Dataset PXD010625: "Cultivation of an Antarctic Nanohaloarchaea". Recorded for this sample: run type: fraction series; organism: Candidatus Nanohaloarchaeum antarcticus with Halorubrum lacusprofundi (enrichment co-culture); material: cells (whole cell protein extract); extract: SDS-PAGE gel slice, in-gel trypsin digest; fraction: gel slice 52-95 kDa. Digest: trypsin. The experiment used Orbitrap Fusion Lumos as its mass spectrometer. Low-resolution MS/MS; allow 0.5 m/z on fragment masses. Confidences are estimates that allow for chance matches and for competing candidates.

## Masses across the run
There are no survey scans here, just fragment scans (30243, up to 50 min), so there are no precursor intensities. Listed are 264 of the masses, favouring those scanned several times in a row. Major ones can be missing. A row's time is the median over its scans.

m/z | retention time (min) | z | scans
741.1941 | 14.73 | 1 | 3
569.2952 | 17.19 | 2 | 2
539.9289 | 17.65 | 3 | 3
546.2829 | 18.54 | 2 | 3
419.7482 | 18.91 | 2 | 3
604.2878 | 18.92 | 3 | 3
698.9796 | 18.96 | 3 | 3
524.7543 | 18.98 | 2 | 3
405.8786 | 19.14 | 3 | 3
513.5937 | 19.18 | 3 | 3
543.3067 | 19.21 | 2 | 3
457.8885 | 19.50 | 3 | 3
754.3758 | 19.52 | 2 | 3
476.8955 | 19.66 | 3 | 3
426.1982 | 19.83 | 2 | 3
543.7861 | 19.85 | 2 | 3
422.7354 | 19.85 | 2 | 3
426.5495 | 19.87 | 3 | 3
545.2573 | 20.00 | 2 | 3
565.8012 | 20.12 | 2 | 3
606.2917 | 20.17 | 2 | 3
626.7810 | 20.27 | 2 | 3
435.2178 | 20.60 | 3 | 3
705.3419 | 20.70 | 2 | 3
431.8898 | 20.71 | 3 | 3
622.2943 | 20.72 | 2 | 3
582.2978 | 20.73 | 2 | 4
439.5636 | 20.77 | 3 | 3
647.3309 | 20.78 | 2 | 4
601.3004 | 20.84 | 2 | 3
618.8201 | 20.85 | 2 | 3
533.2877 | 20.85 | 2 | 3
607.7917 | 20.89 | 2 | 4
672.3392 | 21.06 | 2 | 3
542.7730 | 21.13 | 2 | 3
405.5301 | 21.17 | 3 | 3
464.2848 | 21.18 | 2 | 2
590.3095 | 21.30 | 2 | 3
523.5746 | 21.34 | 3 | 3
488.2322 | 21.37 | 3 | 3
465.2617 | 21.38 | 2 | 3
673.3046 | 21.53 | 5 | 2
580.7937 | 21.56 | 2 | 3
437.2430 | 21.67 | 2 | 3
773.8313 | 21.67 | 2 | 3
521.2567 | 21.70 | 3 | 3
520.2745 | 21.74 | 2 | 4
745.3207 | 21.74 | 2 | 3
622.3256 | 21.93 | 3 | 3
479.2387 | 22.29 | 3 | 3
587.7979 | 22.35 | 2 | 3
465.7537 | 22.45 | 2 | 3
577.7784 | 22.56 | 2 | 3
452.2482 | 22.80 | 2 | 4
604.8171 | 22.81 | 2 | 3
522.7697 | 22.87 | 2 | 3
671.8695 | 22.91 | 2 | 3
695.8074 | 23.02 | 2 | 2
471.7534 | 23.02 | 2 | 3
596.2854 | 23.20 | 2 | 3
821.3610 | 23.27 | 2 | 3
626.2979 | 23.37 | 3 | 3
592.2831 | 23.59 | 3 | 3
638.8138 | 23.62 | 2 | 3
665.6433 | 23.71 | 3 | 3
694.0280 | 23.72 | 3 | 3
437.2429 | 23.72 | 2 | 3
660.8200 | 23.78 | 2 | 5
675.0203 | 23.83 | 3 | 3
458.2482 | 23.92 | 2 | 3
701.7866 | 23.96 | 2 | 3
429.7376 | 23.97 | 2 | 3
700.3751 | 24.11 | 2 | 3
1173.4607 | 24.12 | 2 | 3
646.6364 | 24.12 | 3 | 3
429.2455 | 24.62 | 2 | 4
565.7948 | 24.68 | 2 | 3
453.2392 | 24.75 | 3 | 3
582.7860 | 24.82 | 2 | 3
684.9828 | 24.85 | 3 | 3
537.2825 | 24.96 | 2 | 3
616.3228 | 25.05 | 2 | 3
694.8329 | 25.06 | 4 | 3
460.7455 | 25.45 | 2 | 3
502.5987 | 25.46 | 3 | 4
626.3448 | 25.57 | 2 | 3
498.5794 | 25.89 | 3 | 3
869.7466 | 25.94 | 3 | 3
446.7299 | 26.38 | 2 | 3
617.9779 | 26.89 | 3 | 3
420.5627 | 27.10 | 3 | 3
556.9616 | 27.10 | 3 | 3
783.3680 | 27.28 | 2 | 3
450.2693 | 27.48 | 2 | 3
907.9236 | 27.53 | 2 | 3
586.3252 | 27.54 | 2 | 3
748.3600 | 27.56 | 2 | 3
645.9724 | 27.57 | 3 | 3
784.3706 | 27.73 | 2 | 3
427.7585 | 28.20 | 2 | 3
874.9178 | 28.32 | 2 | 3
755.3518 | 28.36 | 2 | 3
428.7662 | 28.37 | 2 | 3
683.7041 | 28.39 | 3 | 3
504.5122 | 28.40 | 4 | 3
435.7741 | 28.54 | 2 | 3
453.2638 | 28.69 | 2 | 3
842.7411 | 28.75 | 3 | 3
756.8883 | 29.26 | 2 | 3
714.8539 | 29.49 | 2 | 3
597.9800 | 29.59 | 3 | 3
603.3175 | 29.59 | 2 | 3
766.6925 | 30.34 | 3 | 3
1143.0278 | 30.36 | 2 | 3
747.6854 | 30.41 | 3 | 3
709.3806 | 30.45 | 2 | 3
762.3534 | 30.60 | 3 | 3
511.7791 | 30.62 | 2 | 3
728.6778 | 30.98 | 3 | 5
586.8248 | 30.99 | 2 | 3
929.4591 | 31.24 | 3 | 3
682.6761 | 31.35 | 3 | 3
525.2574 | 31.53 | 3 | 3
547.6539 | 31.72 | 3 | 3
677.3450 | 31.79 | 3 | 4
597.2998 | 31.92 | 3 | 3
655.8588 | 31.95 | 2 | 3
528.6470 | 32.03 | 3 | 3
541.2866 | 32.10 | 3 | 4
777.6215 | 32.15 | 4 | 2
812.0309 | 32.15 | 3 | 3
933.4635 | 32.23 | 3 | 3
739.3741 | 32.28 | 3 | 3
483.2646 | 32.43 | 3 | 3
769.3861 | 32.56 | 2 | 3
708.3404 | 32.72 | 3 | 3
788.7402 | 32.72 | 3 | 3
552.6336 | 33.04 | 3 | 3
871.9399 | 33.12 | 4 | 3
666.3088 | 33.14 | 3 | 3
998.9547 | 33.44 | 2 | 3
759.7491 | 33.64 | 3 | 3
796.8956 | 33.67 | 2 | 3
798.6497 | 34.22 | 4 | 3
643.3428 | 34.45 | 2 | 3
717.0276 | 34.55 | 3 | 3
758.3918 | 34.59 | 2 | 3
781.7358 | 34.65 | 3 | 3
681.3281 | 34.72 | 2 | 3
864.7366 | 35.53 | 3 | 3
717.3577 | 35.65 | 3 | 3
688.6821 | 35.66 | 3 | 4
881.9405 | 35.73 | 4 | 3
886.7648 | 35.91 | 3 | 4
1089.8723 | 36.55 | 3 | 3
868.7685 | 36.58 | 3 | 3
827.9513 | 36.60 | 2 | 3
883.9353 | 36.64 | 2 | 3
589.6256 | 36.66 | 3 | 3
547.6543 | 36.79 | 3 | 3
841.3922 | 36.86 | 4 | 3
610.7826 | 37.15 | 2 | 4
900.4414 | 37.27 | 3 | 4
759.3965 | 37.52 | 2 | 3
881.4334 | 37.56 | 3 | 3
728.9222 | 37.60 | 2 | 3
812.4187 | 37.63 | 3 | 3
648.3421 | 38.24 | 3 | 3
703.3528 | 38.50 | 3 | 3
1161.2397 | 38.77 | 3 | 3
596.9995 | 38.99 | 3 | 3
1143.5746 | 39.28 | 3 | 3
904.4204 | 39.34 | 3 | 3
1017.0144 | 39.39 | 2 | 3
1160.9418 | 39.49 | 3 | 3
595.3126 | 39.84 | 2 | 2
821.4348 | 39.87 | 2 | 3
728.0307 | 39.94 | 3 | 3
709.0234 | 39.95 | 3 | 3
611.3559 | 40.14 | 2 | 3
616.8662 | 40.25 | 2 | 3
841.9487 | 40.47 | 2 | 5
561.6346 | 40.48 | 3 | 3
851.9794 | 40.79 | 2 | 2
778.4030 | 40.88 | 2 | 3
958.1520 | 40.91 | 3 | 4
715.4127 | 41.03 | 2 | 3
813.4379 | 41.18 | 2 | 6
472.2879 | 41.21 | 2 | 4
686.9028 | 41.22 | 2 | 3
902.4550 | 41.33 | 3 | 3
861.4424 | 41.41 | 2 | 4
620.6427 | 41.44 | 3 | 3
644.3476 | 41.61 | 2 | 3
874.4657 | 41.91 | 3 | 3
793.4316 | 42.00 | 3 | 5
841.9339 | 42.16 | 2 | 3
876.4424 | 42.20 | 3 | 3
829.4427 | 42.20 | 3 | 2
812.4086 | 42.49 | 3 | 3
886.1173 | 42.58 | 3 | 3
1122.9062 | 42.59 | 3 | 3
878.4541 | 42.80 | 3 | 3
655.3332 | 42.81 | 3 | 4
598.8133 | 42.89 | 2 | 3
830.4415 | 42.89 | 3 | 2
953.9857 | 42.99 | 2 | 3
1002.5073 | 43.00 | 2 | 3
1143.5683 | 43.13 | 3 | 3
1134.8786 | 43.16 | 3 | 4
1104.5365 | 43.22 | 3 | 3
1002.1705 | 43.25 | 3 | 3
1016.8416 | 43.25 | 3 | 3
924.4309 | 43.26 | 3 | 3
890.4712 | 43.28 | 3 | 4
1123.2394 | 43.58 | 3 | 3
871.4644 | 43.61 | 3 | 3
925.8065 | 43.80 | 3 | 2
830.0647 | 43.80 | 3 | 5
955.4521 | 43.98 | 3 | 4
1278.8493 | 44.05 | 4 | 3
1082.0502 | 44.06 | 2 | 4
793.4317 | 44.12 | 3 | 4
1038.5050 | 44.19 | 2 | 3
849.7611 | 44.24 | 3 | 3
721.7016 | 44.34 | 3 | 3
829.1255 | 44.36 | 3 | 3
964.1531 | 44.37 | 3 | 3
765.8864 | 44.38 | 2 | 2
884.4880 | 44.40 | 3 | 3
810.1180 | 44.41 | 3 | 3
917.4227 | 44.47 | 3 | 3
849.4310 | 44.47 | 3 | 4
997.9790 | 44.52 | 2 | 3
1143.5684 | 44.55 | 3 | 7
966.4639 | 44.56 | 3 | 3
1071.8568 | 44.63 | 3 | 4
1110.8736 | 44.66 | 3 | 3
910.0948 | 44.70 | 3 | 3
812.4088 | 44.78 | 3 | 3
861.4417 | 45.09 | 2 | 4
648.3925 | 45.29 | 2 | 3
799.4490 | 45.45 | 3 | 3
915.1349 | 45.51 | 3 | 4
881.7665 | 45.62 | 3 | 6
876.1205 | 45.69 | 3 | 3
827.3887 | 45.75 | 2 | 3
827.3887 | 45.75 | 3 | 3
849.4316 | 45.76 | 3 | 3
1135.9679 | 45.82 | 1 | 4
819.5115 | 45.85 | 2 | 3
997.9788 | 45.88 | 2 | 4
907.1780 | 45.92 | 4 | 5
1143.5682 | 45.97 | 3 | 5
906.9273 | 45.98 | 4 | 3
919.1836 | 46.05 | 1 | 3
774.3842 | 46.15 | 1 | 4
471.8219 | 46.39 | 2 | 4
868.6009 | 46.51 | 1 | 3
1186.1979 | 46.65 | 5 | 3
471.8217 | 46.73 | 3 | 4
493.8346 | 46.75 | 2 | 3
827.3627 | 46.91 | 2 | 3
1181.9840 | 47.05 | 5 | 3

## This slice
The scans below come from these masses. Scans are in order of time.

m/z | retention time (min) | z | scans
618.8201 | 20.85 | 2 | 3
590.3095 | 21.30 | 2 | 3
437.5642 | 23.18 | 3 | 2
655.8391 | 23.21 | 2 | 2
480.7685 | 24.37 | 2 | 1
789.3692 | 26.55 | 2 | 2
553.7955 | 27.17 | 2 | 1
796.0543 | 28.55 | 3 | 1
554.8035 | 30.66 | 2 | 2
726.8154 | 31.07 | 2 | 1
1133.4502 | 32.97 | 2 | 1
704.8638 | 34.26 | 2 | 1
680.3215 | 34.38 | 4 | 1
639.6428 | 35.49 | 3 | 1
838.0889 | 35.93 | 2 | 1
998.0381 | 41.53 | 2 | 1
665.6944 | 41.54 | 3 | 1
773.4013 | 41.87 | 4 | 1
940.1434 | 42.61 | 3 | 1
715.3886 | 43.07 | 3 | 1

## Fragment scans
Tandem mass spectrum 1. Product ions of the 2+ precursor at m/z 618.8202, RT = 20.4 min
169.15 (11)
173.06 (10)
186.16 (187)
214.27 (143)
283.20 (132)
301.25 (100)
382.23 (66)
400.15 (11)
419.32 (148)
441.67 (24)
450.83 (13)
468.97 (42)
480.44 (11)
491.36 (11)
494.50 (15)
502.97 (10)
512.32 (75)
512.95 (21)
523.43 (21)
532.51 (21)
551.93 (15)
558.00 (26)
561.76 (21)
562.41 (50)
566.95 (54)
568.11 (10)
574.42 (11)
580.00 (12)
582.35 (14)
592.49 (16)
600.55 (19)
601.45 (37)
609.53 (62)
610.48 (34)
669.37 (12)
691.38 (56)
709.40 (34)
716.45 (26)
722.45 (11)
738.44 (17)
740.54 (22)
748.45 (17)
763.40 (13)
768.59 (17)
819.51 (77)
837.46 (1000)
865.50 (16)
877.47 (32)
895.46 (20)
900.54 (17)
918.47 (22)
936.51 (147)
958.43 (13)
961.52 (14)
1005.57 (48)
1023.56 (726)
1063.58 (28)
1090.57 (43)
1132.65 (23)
Identified fragments: a2 186.16; b2 214.27; b3-H2O 283.20; b3 301.25; b4-H2O 382.23; y7 2+ 419.32; y8 2+ 468.97; y9 2+ 512.32; y10 2+ 561.76; y6 740.54; y7-H2O 819.51; y7 837.46; y8-H2O 918.47; y8 936.51; b9 961.52; y9-H2O 1005.57; y9 1023.56; b10 1090.57
Best match: NVSVPAH[+57.0215]QAEK
Confidence in the match: 0.55
Alternative assignments: NVSVPAHQAE[+57.0215]K [0.10]
These differ only in where the modification sits.

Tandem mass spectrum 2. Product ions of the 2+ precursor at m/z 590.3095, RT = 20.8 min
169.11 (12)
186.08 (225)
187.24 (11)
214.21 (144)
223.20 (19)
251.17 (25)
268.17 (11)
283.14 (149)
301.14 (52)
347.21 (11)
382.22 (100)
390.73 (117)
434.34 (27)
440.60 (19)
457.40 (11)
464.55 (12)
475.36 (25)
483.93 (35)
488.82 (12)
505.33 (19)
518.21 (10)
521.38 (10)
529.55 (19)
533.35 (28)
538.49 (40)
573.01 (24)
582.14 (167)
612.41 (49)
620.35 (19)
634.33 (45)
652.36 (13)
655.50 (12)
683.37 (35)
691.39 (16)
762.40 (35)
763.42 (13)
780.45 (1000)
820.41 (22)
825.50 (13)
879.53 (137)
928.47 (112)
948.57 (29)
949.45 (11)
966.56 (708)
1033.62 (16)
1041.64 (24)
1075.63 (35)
Identified fragments: a2 186.08; b2 214.21; b3-H2O 283.14; b3 301.14; y3 347.21; b4-H2O 382.22; y7 2+ 390.73; y4 475.36; y9 2+ 483.93; y10 2+ 533.35; p-NH3 2+ 582.14; y5 612.41; y6 683.37; y7-H2O 762.40; y7 780.45; y8 879.53; y9-H2O 948.57; y9 966.56
Best match: NVSVPAHQAEK
Confidence in the match: 0.99

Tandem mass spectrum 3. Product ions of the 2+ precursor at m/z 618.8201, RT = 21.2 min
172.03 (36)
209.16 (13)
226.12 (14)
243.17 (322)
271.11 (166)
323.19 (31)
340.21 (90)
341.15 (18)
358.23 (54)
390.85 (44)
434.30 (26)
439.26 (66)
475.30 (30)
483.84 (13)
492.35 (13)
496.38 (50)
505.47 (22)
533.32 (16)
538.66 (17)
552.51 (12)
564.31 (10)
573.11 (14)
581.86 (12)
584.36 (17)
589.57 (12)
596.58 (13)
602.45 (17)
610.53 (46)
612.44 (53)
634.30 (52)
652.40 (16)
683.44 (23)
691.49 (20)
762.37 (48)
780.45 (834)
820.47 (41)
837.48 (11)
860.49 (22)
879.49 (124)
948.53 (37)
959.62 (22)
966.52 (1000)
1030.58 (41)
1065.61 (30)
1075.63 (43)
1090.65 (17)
Relative to scan 2, the neutral mass is about 57.02 Da heavier. The peaks in common include scan 2's y4, y5, y6, y7, y7 2+, y8 and y9. Shifted by that mass: that scan's b2 to 271.11, b3 to 358.23.
Identified fragments: b1 172.03; a2 243.17; b2 271.11; b3-H2O 340.21; b3 358.23; y7 2+ 390.85; b4-H2O 439.26; y4 475.30; y5 612.44; y6 683.44; y7 780.45; y8 879.49; y9-H2O 948.53; y9 966.52; y10 1065.61
Best match: [+57.0215]-NVSVPAHQAEK
Confidence in the match: 0.85

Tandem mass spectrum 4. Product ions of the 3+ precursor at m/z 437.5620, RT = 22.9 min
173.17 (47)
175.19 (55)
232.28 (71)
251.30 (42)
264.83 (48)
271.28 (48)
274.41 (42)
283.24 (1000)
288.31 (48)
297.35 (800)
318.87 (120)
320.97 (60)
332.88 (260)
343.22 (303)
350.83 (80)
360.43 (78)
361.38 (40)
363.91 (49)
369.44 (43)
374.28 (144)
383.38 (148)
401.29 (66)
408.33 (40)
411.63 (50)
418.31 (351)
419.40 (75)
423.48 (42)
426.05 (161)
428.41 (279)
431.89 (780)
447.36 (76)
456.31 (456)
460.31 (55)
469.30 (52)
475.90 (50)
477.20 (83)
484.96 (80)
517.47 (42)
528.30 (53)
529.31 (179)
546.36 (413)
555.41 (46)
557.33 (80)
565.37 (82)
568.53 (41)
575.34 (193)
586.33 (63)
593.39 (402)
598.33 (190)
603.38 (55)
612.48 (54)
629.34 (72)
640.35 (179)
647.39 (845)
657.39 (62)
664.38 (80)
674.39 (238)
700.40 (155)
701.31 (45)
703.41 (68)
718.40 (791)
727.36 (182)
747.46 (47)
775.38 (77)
Identified fragments: y1 175.19; y2 232.28; b5 2+ 297.35; b6 2+ 332.88; b3 343.22; b7-H2O 2+ 374.28; b7 2+ 383.38; y3-NH3 401.29; y3 418.31; y3 M+1 419.40; y7 2+ 428.41; p-H2O 3+ 431.89; b8 2+ 447.36; b4 456.31; y8 2+ 484.96; y4-H2O 528.30; y4-NH3 529.31; y4 546.36; b5-H2O 575.34; b5 593.39; y5 647.39; b6 664.38; y6-H2O 700.40; y6-H2O M+1 701.31; y6 718.40; b7-H2O 747.46
Best match: ARDLHATQWGR
Confidence in the match: 0.99

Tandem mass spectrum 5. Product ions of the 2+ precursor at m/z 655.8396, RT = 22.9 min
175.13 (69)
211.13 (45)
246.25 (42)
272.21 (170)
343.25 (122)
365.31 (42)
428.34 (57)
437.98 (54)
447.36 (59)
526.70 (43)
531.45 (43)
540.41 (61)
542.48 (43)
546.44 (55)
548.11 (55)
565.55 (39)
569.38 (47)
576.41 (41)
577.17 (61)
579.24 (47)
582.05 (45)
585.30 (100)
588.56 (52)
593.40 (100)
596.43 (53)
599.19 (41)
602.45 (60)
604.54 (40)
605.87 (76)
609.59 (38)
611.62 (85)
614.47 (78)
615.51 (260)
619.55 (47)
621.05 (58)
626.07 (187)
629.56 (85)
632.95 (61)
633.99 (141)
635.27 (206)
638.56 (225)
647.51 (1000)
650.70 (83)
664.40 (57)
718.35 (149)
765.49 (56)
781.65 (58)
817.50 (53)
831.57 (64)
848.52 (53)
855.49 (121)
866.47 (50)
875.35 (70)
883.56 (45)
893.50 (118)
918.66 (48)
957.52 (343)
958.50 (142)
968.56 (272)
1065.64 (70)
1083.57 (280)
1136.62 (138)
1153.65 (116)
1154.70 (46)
Same neutral mass as scan 4, at another charge and at about the same time. The peaks in common include scan 4's b3, b5, b6, y1, y4 and y6.
Identified fragments: y1 175.13; b2-NH3 211.13; b3 343.25; y9 2+ 542.48; y4 546.44; b5-NH3 576.41; b5 593.40; b6 664.40; y6 718.35; b7 765.49; y7 855.49; b8 893.50; y8 968.56; y9-H2O 1065.64; y9 1083.57; b10 1136.62
Best match: ARDLHATQWGR
Confidence in the match: 0.99

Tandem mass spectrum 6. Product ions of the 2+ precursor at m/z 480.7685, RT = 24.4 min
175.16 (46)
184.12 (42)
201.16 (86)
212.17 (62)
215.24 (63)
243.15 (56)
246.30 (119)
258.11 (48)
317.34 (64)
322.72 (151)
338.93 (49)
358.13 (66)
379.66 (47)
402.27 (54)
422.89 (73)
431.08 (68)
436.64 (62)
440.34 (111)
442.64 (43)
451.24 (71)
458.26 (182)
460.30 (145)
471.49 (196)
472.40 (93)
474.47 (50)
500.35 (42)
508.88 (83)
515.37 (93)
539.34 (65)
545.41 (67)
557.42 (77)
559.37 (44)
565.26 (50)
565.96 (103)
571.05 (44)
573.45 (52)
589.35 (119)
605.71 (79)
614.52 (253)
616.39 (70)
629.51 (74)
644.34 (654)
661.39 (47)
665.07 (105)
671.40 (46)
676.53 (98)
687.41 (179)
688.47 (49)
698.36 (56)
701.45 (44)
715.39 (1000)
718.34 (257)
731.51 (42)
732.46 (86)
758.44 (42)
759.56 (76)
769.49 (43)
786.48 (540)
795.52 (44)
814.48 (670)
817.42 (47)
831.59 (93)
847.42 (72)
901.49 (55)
Identified fragments: no assignments
Best match: no confident match

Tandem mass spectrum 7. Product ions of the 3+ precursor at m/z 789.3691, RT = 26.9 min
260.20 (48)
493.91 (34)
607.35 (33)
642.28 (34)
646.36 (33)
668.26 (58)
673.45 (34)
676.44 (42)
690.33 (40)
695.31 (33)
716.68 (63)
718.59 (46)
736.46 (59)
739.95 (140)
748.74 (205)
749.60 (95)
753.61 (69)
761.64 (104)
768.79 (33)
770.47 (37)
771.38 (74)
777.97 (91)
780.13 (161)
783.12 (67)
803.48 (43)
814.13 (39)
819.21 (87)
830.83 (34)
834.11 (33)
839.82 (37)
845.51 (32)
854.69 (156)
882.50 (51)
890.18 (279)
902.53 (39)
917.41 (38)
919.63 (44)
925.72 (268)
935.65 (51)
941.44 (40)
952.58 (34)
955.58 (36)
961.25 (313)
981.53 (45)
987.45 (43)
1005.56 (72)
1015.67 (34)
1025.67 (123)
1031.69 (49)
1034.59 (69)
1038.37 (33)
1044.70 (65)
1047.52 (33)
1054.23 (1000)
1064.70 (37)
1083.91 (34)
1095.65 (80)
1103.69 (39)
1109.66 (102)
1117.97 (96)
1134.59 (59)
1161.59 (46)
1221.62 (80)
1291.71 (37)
Identified fragments: b2 260.20; b7-NH3 642.28; y12 2+ 668.26; y6 676.44; y22-H2O 3+ 739.95; y15 2+ 819.21; y16 2+ 854.69; y17 2+ 890.18; b10 902.53; y18 2+ 925.72; y9 935.65; y19 2+ 961.25; y20 2+ 1025.67; y10-NH3 1047.52; y21 2+ 1054.23; y10 1064.70; y22 2+ 1117.97
Best match: MQGEAAAATAERDETSAELASTR
Confidence in the match: 0.99

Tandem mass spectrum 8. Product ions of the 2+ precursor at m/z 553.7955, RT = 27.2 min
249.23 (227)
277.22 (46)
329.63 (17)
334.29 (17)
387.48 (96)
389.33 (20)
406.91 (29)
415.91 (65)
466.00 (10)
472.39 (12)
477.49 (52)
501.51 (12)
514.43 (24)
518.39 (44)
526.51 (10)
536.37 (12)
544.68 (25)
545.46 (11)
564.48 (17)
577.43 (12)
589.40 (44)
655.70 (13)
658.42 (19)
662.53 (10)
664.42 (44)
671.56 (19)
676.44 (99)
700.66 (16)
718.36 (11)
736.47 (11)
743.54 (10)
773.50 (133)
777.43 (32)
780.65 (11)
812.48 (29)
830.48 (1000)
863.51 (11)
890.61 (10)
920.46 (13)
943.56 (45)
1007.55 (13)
Identified fragments: a2 249.23; b2 277.22; y7 2+ 387.48; y3 389.33; y8-H2O 2+ 406.91; y8 2+ 415.91; y6 676.44; y7 773.50; y8-H2O 812.48; y8 830.48; y9 943.56
Best match: YIGPSAETIR
Confidence in the match: 0.99

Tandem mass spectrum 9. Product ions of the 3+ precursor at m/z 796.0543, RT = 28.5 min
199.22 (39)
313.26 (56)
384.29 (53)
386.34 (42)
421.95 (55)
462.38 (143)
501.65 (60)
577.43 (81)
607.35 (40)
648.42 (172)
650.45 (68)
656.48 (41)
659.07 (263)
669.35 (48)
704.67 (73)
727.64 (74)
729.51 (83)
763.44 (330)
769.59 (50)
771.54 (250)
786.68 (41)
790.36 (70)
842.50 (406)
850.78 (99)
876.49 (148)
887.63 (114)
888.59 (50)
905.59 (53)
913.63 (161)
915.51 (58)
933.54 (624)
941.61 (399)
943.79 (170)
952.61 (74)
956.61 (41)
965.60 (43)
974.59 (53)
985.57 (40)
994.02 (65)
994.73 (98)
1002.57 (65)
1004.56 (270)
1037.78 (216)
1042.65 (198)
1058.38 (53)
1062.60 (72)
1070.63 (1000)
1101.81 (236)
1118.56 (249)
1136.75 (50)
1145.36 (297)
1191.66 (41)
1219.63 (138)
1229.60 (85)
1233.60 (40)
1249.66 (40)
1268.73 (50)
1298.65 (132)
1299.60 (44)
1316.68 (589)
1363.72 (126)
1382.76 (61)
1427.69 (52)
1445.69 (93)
Identified fragments: b7 2+ 386.34; b8 2+ 421.95; y4 462.38; y5 577.43; y6 648.42; b6 656.48; y13 2+ 659.07; b14 2+ 727.64; y7 763.44; b7 771.54; b8 842.50; y8 876.49; b18 2+ 905.59; a9 or y18-H2O 2+ 913.63; y9-H2O 915.51; y9 933.54; b9 941.61; y10 1004.56; b10 1070.63; y11 1118.56; y12 1219.63; b12 1268.73; y13-H2O 1298.65; y13-H2O M+1 1299.60; y13 1316.68; b13 1382.76; y14-H2O 1427.69; y14 1445.69
Best match: IRDGTIDAVEPTNAGLDADTGER
Confidence in the match: 0.99

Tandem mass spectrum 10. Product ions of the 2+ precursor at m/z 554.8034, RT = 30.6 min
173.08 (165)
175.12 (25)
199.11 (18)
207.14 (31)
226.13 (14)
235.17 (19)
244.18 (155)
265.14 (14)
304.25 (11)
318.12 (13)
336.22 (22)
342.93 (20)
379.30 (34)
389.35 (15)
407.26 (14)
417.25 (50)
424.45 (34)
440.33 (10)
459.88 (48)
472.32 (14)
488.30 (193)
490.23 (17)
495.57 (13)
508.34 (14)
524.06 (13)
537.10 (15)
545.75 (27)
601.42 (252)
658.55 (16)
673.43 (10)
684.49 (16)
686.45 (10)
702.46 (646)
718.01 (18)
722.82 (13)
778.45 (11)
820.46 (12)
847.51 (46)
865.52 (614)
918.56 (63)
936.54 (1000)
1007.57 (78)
Identified fragments: b2 173.08; y1 175.12; b3 244.18; a4 379.30; y3 417.25; y7-H2O 2+ 424.45; y8-H2O 2+ 459.88; y4 488.30; p-H2O 2+ 545.75; y5 601.42; y6 702.46; y7-H2O 847.51; y7 865.52; y8-H2O 918.56; y8 936.54; y9 1007.57
Best match: TAAYTLALER
Confidence in the match: 0.99

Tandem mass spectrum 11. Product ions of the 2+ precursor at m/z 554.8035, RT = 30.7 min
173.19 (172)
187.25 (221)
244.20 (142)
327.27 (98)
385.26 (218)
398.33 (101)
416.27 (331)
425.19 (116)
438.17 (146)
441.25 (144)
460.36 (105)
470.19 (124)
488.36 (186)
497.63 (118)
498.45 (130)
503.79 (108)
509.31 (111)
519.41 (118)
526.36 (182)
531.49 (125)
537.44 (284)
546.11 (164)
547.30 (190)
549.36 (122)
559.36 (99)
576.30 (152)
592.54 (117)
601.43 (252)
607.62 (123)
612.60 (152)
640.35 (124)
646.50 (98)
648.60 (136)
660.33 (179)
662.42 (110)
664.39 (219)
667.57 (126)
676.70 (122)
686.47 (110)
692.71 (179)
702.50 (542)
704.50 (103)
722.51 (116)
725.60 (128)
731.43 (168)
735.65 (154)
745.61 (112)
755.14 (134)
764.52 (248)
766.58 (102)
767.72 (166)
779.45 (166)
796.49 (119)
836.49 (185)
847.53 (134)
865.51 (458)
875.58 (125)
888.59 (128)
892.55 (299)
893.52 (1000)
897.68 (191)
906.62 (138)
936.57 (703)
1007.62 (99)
Same precursor as scan 10 and at about the same time. Shared peaks include scan 10's b2, b3, y4, y5, y6, y7, y8 and y9.
Identified fragments: b2 173.19; b3 244.20; y4 488.36; p-H2O 2+ 546.11; y5 601.43; y6 702.50; y7-H2O 847.53; y7 865.51; y8 936.57; y9 1007.62
Best match: TAAYTLALER
Confidence in the match: 0.99

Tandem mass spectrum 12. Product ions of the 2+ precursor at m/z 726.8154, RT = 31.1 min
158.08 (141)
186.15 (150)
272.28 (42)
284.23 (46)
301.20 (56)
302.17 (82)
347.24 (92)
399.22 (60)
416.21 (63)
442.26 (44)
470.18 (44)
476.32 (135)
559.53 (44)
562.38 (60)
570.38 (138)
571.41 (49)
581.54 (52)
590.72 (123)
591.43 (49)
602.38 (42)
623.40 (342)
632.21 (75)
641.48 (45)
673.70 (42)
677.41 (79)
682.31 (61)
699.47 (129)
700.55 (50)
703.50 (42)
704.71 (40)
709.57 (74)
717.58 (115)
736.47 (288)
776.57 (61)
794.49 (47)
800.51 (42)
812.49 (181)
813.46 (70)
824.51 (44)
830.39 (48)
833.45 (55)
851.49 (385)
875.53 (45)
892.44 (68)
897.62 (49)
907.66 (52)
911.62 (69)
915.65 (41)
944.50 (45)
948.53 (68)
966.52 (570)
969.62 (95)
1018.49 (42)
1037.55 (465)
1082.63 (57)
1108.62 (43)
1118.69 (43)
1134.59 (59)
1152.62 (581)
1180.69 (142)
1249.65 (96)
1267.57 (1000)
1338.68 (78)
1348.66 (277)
Identified fragments: a2 or y1-NH3 158.08; b2 186.15; b3-NH3 284.23; b3 301.20; y3 347.24; b4-NH3 399.22; b4 416.21; b5-NH3 470.18; y4 476.32; b6 602.38; y5 623.40; p-H2O 2+ 717.58; y6 736.47; b8-H2O 812.49; b8 830.39; y7-H2O 833.45; y7 851.49; y8-H2O 948.53; y8 966.52; y9 1037.55; y10-H2O 1134.59; y10 1152.62; y11-H2O 1249.65; y11 1267.57; y12 1338.68
Best match: NADDADDLFETAR
Confidence in the match: 0.99

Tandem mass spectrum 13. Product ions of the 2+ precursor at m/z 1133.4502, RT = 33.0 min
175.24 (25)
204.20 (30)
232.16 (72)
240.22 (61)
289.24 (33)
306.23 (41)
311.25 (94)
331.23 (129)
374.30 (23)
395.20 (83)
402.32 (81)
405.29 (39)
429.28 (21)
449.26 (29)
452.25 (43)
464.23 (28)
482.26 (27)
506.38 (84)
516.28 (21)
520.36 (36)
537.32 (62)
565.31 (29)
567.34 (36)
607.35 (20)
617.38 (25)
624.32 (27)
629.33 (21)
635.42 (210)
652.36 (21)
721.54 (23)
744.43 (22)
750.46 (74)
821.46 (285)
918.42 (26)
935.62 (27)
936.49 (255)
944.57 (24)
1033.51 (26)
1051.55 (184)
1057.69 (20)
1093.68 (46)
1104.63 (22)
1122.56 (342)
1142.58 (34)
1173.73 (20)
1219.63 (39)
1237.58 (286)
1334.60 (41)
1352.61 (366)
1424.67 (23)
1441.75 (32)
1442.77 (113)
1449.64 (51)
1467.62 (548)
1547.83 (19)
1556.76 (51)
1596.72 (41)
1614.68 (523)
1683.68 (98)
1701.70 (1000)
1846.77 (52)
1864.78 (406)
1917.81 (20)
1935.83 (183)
Identified fragments: y1 175.24; y2-NH3 289.24; y2 306.23; b3 331.23; a4 374.30; b4 402.32; y3 405.29; y4 506.38; a5 537.32; b5 565.31; y5-H2O 617.38; a6 624.32; y5 635.42; b6 652.36; y6 750.46; y7 821.46; y8-H2O 918.42; y8 936.49; y9-H2O 1033.51; y9 1051.55; y10-H2O 1104.63; y10 1122.56; y11-H2O 1219.63; y11 1237.58; y12-H2O 1334.60; y12 1352.61; y13-H2O 1449.64; y13 1467.62; y14-H2O 1596.72; y14 1614.68; y15-H2O 1683.68; y15 1701.70; y16-H2O 1846.77; y16 1864.78; y17-H2O 1917.81; y17 1935.83
Best match: GIC[+57.0215]AYSFDDDADDADETVMR
Confidence in the match: 0.99

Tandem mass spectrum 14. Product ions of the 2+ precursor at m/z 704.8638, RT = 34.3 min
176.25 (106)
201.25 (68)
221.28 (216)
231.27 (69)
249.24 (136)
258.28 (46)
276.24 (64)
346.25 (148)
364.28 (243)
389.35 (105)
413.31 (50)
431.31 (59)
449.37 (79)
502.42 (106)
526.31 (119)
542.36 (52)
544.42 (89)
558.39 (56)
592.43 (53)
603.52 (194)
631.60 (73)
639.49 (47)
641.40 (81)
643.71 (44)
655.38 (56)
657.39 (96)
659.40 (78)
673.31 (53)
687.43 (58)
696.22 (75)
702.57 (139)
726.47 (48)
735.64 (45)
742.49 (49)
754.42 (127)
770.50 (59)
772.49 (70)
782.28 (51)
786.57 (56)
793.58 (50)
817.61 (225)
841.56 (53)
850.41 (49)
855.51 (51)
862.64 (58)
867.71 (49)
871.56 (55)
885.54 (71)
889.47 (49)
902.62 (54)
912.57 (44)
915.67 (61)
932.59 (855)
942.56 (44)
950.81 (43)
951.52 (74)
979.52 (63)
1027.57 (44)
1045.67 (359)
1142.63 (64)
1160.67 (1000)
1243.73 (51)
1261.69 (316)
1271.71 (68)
Identified fragments: a2 221.28; b2-H2O 231.27; b2 249.24; y2-H2O 258.28; y2 276.24; b3-H2O 346.25; b3 364.28; y3 389.35; a4 449.37; y4 502.42; b5 592.43; y5 603.52; y11 2+ 631.60; y6 702.57; y7 817.61; b8-H2O 889.47; y8 932.59; y9-H2O 1027.57; y9 1045.67; y10-H2O 1142.63; y10 1160.67; y11-H2O 1243.73; y11 1261.69
Best match: FTDIDDVTLIEK
Confidence in the match: 0.99

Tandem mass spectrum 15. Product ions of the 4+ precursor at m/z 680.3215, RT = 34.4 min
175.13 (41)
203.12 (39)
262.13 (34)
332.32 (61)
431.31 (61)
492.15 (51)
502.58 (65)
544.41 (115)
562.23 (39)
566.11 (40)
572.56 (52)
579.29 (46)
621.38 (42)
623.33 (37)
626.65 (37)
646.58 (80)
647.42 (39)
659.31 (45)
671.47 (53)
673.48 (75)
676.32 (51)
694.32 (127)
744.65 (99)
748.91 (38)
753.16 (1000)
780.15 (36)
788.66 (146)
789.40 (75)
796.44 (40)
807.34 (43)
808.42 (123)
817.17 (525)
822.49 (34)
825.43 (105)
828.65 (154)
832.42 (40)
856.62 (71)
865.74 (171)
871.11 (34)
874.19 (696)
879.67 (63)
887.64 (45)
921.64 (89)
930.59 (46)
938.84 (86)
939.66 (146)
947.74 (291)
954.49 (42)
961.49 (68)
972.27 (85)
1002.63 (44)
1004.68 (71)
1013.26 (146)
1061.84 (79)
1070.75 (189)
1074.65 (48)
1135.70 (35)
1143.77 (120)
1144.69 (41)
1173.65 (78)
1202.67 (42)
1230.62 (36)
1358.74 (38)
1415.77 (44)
Identified fragments: no assignments
Best match: no peptide assigned

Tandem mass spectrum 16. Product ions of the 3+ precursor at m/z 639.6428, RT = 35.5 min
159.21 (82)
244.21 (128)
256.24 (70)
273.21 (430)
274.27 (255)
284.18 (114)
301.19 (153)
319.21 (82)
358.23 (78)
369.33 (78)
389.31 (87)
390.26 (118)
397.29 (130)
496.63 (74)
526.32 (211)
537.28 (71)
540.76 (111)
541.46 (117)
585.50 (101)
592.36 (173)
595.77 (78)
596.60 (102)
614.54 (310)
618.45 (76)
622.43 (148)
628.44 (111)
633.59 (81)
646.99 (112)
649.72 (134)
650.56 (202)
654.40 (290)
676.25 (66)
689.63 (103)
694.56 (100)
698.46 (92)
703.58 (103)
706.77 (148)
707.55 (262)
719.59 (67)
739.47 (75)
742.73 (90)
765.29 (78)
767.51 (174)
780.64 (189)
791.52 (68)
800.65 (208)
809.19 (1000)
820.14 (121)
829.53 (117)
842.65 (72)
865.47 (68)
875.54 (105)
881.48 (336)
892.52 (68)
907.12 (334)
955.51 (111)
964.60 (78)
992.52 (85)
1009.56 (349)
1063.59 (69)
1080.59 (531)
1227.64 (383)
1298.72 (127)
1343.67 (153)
Identified fragments: immonium W 159.21; y2-H2O 256.24; a2 273.21; y2 274.27; b2-NH3 284.18; b2 301.19; b3 358.23; y3 389.31; y4 526.32; y9 2+ 540.76; y10 2+ 614.54; y11 2+ 649.72; y5 654.40; y12 2+ 706.77; y6 767.51; y13 2+ 780.64; y14 2+ 809.19; y7 881.48; y8-NH3 992.52; y8 1009.56; y9-NH3 1063.59; y9 1080.59; y10 1227.64; y11 1298.72
Best match: NWGFNAFAQNIQHDVR
Confidence in the match: 0.99

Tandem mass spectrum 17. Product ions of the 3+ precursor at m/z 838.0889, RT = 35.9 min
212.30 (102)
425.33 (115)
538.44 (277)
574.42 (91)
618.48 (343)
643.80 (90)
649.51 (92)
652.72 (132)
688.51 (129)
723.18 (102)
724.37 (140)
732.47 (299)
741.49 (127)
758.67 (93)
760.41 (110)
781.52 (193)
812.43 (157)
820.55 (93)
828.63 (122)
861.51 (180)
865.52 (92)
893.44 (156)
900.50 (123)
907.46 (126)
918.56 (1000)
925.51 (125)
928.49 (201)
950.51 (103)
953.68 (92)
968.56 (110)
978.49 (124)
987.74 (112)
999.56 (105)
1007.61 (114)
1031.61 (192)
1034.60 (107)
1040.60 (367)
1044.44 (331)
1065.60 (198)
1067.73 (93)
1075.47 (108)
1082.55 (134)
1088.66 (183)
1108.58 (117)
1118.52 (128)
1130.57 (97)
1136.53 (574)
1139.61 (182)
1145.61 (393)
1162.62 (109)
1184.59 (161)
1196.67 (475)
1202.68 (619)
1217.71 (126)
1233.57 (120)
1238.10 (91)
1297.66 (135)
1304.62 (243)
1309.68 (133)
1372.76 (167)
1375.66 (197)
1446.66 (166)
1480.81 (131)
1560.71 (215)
Identified fragments: y5 618.48; y13-H2O 2+ 649.51; b7-NH3 724.37; y6 732.47; b8 812.43; y7 861.51; y8-H2O 900.50; b9-H2O 907.46; y8 918.56; b9 925.51; y19 2+ 950.51; y9 1031.61; b10 1040.60; y10 1088.66; b11 1139.61; y11 1145.61; b12 1196.67; y12 1202.68; b13 1309.68; y14 1372.76; b16 1480.81
Best match: KDGDPVEALDVGLGGGLGENPQFAR at M+1
Confidence in the match: 0.99

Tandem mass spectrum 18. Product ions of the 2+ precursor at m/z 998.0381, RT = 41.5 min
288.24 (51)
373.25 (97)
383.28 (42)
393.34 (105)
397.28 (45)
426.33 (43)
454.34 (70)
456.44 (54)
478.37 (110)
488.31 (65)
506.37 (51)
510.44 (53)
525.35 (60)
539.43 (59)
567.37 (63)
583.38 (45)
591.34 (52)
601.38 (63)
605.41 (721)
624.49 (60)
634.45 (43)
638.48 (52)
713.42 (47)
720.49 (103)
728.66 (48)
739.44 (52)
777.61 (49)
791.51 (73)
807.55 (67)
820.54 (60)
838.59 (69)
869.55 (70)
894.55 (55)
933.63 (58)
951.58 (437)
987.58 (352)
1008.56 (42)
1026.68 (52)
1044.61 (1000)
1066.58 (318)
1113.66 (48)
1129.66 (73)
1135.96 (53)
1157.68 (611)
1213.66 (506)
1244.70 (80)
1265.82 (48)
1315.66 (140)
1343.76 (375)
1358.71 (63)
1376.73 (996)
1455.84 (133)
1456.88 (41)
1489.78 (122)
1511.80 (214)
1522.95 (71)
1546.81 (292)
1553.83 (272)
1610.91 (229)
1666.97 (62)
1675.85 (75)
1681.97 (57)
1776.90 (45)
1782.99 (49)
Identified fragments: y3 393.34; b6 539.43; y5 605.41; a7 624.49; b7-H2O 634.45; y6 720.49; y14 2+ 777.61; y7 791.51; b8-H2O 820.54; b8 838.59; b9-H2O 933.63; b9 951.58; y9 987.58; b10 1008.56; y10-H2O 1026.68; y10 1044.61; y11 1157.68; y12 1343.76; y14 1553.83; y15 1610.91; y16 1681.97; y17 1782.99
Best match: VLTAGPLWLGPVADPDFAR
Confidence in the match: 0.99

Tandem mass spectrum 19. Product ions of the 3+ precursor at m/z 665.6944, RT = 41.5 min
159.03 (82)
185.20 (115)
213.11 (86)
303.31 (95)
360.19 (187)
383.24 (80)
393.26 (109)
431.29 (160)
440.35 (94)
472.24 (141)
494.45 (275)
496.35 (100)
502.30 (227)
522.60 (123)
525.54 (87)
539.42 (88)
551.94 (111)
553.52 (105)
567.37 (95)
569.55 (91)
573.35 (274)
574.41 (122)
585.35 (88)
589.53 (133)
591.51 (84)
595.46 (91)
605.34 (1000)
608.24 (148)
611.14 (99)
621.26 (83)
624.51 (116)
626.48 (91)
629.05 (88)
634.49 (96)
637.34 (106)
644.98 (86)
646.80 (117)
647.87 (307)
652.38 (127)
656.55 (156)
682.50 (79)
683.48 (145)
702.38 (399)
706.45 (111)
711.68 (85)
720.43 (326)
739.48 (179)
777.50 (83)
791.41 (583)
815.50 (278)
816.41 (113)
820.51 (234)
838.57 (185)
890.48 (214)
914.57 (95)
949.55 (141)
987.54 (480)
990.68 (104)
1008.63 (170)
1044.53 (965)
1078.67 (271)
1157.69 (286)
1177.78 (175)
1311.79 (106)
Same neutral mass as scan 18, at another charge and at about the same time. The peaks in common include scan 18's y3, y5, y6, y7, y9, y10, y11 and y14 2+.
Identified fragments: immonium W 159.03; a2 185.20; b2 213.11; y5 2+ 303.31; y3 393.26; y9 2+ 494.45; b6 539.42; b11 2+ 553.52; y5 605.34; b7-H2O 634.49; b7 652.38; y6-H2O 702.38; y6 720.43; y14 2+ 777.50; y7 791.41; b8-H2O 820.51; b8 838.57; y8 890.48; y9 987.54; b10 1008.63; y10 1044.53; y11 1157.69
Best match: VLTAGPLWLGPVADPDFAR
Confidence in the match: 0.99

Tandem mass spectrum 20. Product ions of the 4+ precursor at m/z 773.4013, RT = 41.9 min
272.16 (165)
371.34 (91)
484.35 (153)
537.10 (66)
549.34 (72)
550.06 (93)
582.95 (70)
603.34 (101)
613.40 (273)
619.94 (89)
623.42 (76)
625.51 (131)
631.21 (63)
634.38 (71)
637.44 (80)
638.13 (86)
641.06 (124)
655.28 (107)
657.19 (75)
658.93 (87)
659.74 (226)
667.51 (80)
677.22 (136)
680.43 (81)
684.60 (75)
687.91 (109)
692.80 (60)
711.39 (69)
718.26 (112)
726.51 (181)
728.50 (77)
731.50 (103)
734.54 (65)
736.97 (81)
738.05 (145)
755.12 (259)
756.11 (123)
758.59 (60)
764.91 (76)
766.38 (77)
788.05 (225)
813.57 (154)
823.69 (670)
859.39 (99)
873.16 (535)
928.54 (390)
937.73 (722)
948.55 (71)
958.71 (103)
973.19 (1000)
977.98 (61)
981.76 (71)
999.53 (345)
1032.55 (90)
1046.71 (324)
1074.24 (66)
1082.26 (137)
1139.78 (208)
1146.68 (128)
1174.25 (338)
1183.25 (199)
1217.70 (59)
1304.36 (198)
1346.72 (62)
Identified fragments: y2 272.16; y3 371.34; y4 484.35; b5 603.34; y5 613.40; b17 3+ 625.51; b12 2+ 667.51; b6 718.26; y6 726.51; b13 2+ 731.50; b14 2+ 788.05; y7 813.57; b15 2+ 823.69; b16 2+ 873.16; y8 928.54; b17 2+ 937.73; b18 2+ 973.19; y9 999.53; b19 2+ 1046.71; b20 2+ 1082.26; b21 2+ 1139.78; y10 1146.68; b22-H2O 2+ 1174.25; b22 2+ 1183.25; y11 1217.70; b24 2+ 1304.36; y12 1346.72
Best match: LRDFADSVSGREQLAVEAFADSLELVPR
Confidence in the match: 0.99

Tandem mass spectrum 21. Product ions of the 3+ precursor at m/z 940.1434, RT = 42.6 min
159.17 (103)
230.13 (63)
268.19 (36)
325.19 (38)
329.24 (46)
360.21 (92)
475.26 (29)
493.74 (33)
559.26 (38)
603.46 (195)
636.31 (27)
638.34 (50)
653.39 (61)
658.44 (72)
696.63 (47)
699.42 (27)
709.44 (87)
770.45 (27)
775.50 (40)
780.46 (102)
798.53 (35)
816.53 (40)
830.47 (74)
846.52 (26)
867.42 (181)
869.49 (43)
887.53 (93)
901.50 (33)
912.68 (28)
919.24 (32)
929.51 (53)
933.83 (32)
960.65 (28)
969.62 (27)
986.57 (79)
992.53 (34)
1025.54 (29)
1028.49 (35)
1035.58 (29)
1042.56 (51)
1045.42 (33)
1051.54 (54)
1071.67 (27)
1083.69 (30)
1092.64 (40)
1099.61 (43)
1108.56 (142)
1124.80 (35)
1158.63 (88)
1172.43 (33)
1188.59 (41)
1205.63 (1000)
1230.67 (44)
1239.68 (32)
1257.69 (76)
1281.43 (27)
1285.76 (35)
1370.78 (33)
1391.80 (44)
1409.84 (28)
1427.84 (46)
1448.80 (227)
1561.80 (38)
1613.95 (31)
Identified fragments: immonium W 159.17; b2 230.13; b3 329.24; y3 360.21; y4 475.26; y12 2+ 603.46; b6-NH3 636.31; y5 638.34; b6 653.39; y6 709.44; y7 780.46; b7 816.53; y8 867.42; b8-H2O 869.49; b8 887.53; b9-NH3 969.62; b9 986.57; b10-H2O 1025.54; y10 1051.54; y21 2+ 1083.69; y11 1108.56; b11 1158.63; y12 1205.63; b12-H2O 1239.68; b12 1257.69; b13 1370.78; y13 1391.80; b14-H2O 1409.84; b14 1427.84; y14 1448.80; y15 1561.80; b15 1613.95
Best match: TQVPNIYAVGDVIGWPGLASAAYDQGR
Confidence in the match: 0.99

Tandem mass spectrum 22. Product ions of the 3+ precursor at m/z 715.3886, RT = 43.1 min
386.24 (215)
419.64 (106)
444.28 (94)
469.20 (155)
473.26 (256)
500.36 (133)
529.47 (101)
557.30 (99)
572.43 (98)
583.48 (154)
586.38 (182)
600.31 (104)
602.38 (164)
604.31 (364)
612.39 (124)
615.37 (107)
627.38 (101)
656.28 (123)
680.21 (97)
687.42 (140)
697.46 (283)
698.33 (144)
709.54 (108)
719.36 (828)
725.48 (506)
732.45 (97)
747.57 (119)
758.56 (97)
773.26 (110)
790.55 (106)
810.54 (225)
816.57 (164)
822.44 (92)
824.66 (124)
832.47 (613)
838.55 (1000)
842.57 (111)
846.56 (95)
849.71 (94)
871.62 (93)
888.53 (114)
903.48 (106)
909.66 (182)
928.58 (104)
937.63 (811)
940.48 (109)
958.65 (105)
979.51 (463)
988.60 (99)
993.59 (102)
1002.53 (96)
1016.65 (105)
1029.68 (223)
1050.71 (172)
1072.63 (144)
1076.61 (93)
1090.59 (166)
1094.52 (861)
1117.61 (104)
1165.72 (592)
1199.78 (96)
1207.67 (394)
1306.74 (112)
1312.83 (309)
Identified fragments: y3 386.24; y4 473.26; b11 2+ 583.48; y5 604.31; b6 612.39; a7 697.46; p-H2O 3+ 709.54; y6 719.36; b7 725.48; a8 810.54; y7 832.47; b8 838.55; b17 2+ 928.58; b9 937.63; y8 979.51; b10 1050.71; y9 1094.52; b11 1165.72; y10 1207.67; y11 1306.74; b12 1312.83
Best match: LRDIGGLIVIDFIDMSPNR
Confidence in the match: 0.99

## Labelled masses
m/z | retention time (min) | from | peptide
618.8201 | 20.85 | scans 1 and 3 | [+57.0215]-NVSVPAHQAEK
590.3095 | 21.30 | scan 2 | NVSVPAHQAEK
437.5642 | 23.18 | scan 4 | ARDLHATQWGR
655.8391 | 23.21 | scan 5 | ARDLHATQWGR
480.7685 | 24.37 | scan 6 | unassigned
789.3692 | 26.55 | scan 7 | MQGEAAAATAERDETSAELASTR
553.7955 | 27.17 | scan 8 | YIGPSAETIR
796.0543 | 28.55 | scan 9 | IRDGTIDAVEPTNAGLDADTGER
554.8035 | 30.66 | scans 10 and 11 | TAAYTLALER
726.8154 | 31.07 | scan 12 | NADDADDLFETAR
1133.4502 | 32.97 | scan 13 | GIC[+57.0215]AYSFDDDADDADETVMR
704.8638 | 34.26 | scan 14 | FTDIDDVTLIEK
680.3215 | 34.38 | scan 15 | unassigned
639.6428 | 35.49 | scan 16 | NWGFNAFAQNIQHDVR
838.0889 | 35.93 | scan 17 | KDGDPVEALDVGLGGGLGENPQFAR at M+1
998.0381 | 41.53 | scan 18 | VLTAGPLWLGPVADPDFAR
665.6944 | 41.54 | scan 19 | VLTAGPLWLGPVADPDFAR
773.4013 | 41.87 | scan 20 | LRDFADSVSGREQLAVEAFADSLELVPR
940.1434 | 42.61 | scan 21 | TQVPNIYAVGDVIGWPGLASAAYDQGR
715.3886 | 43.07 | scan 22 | LRDIGGLIVIDFIDMSPNR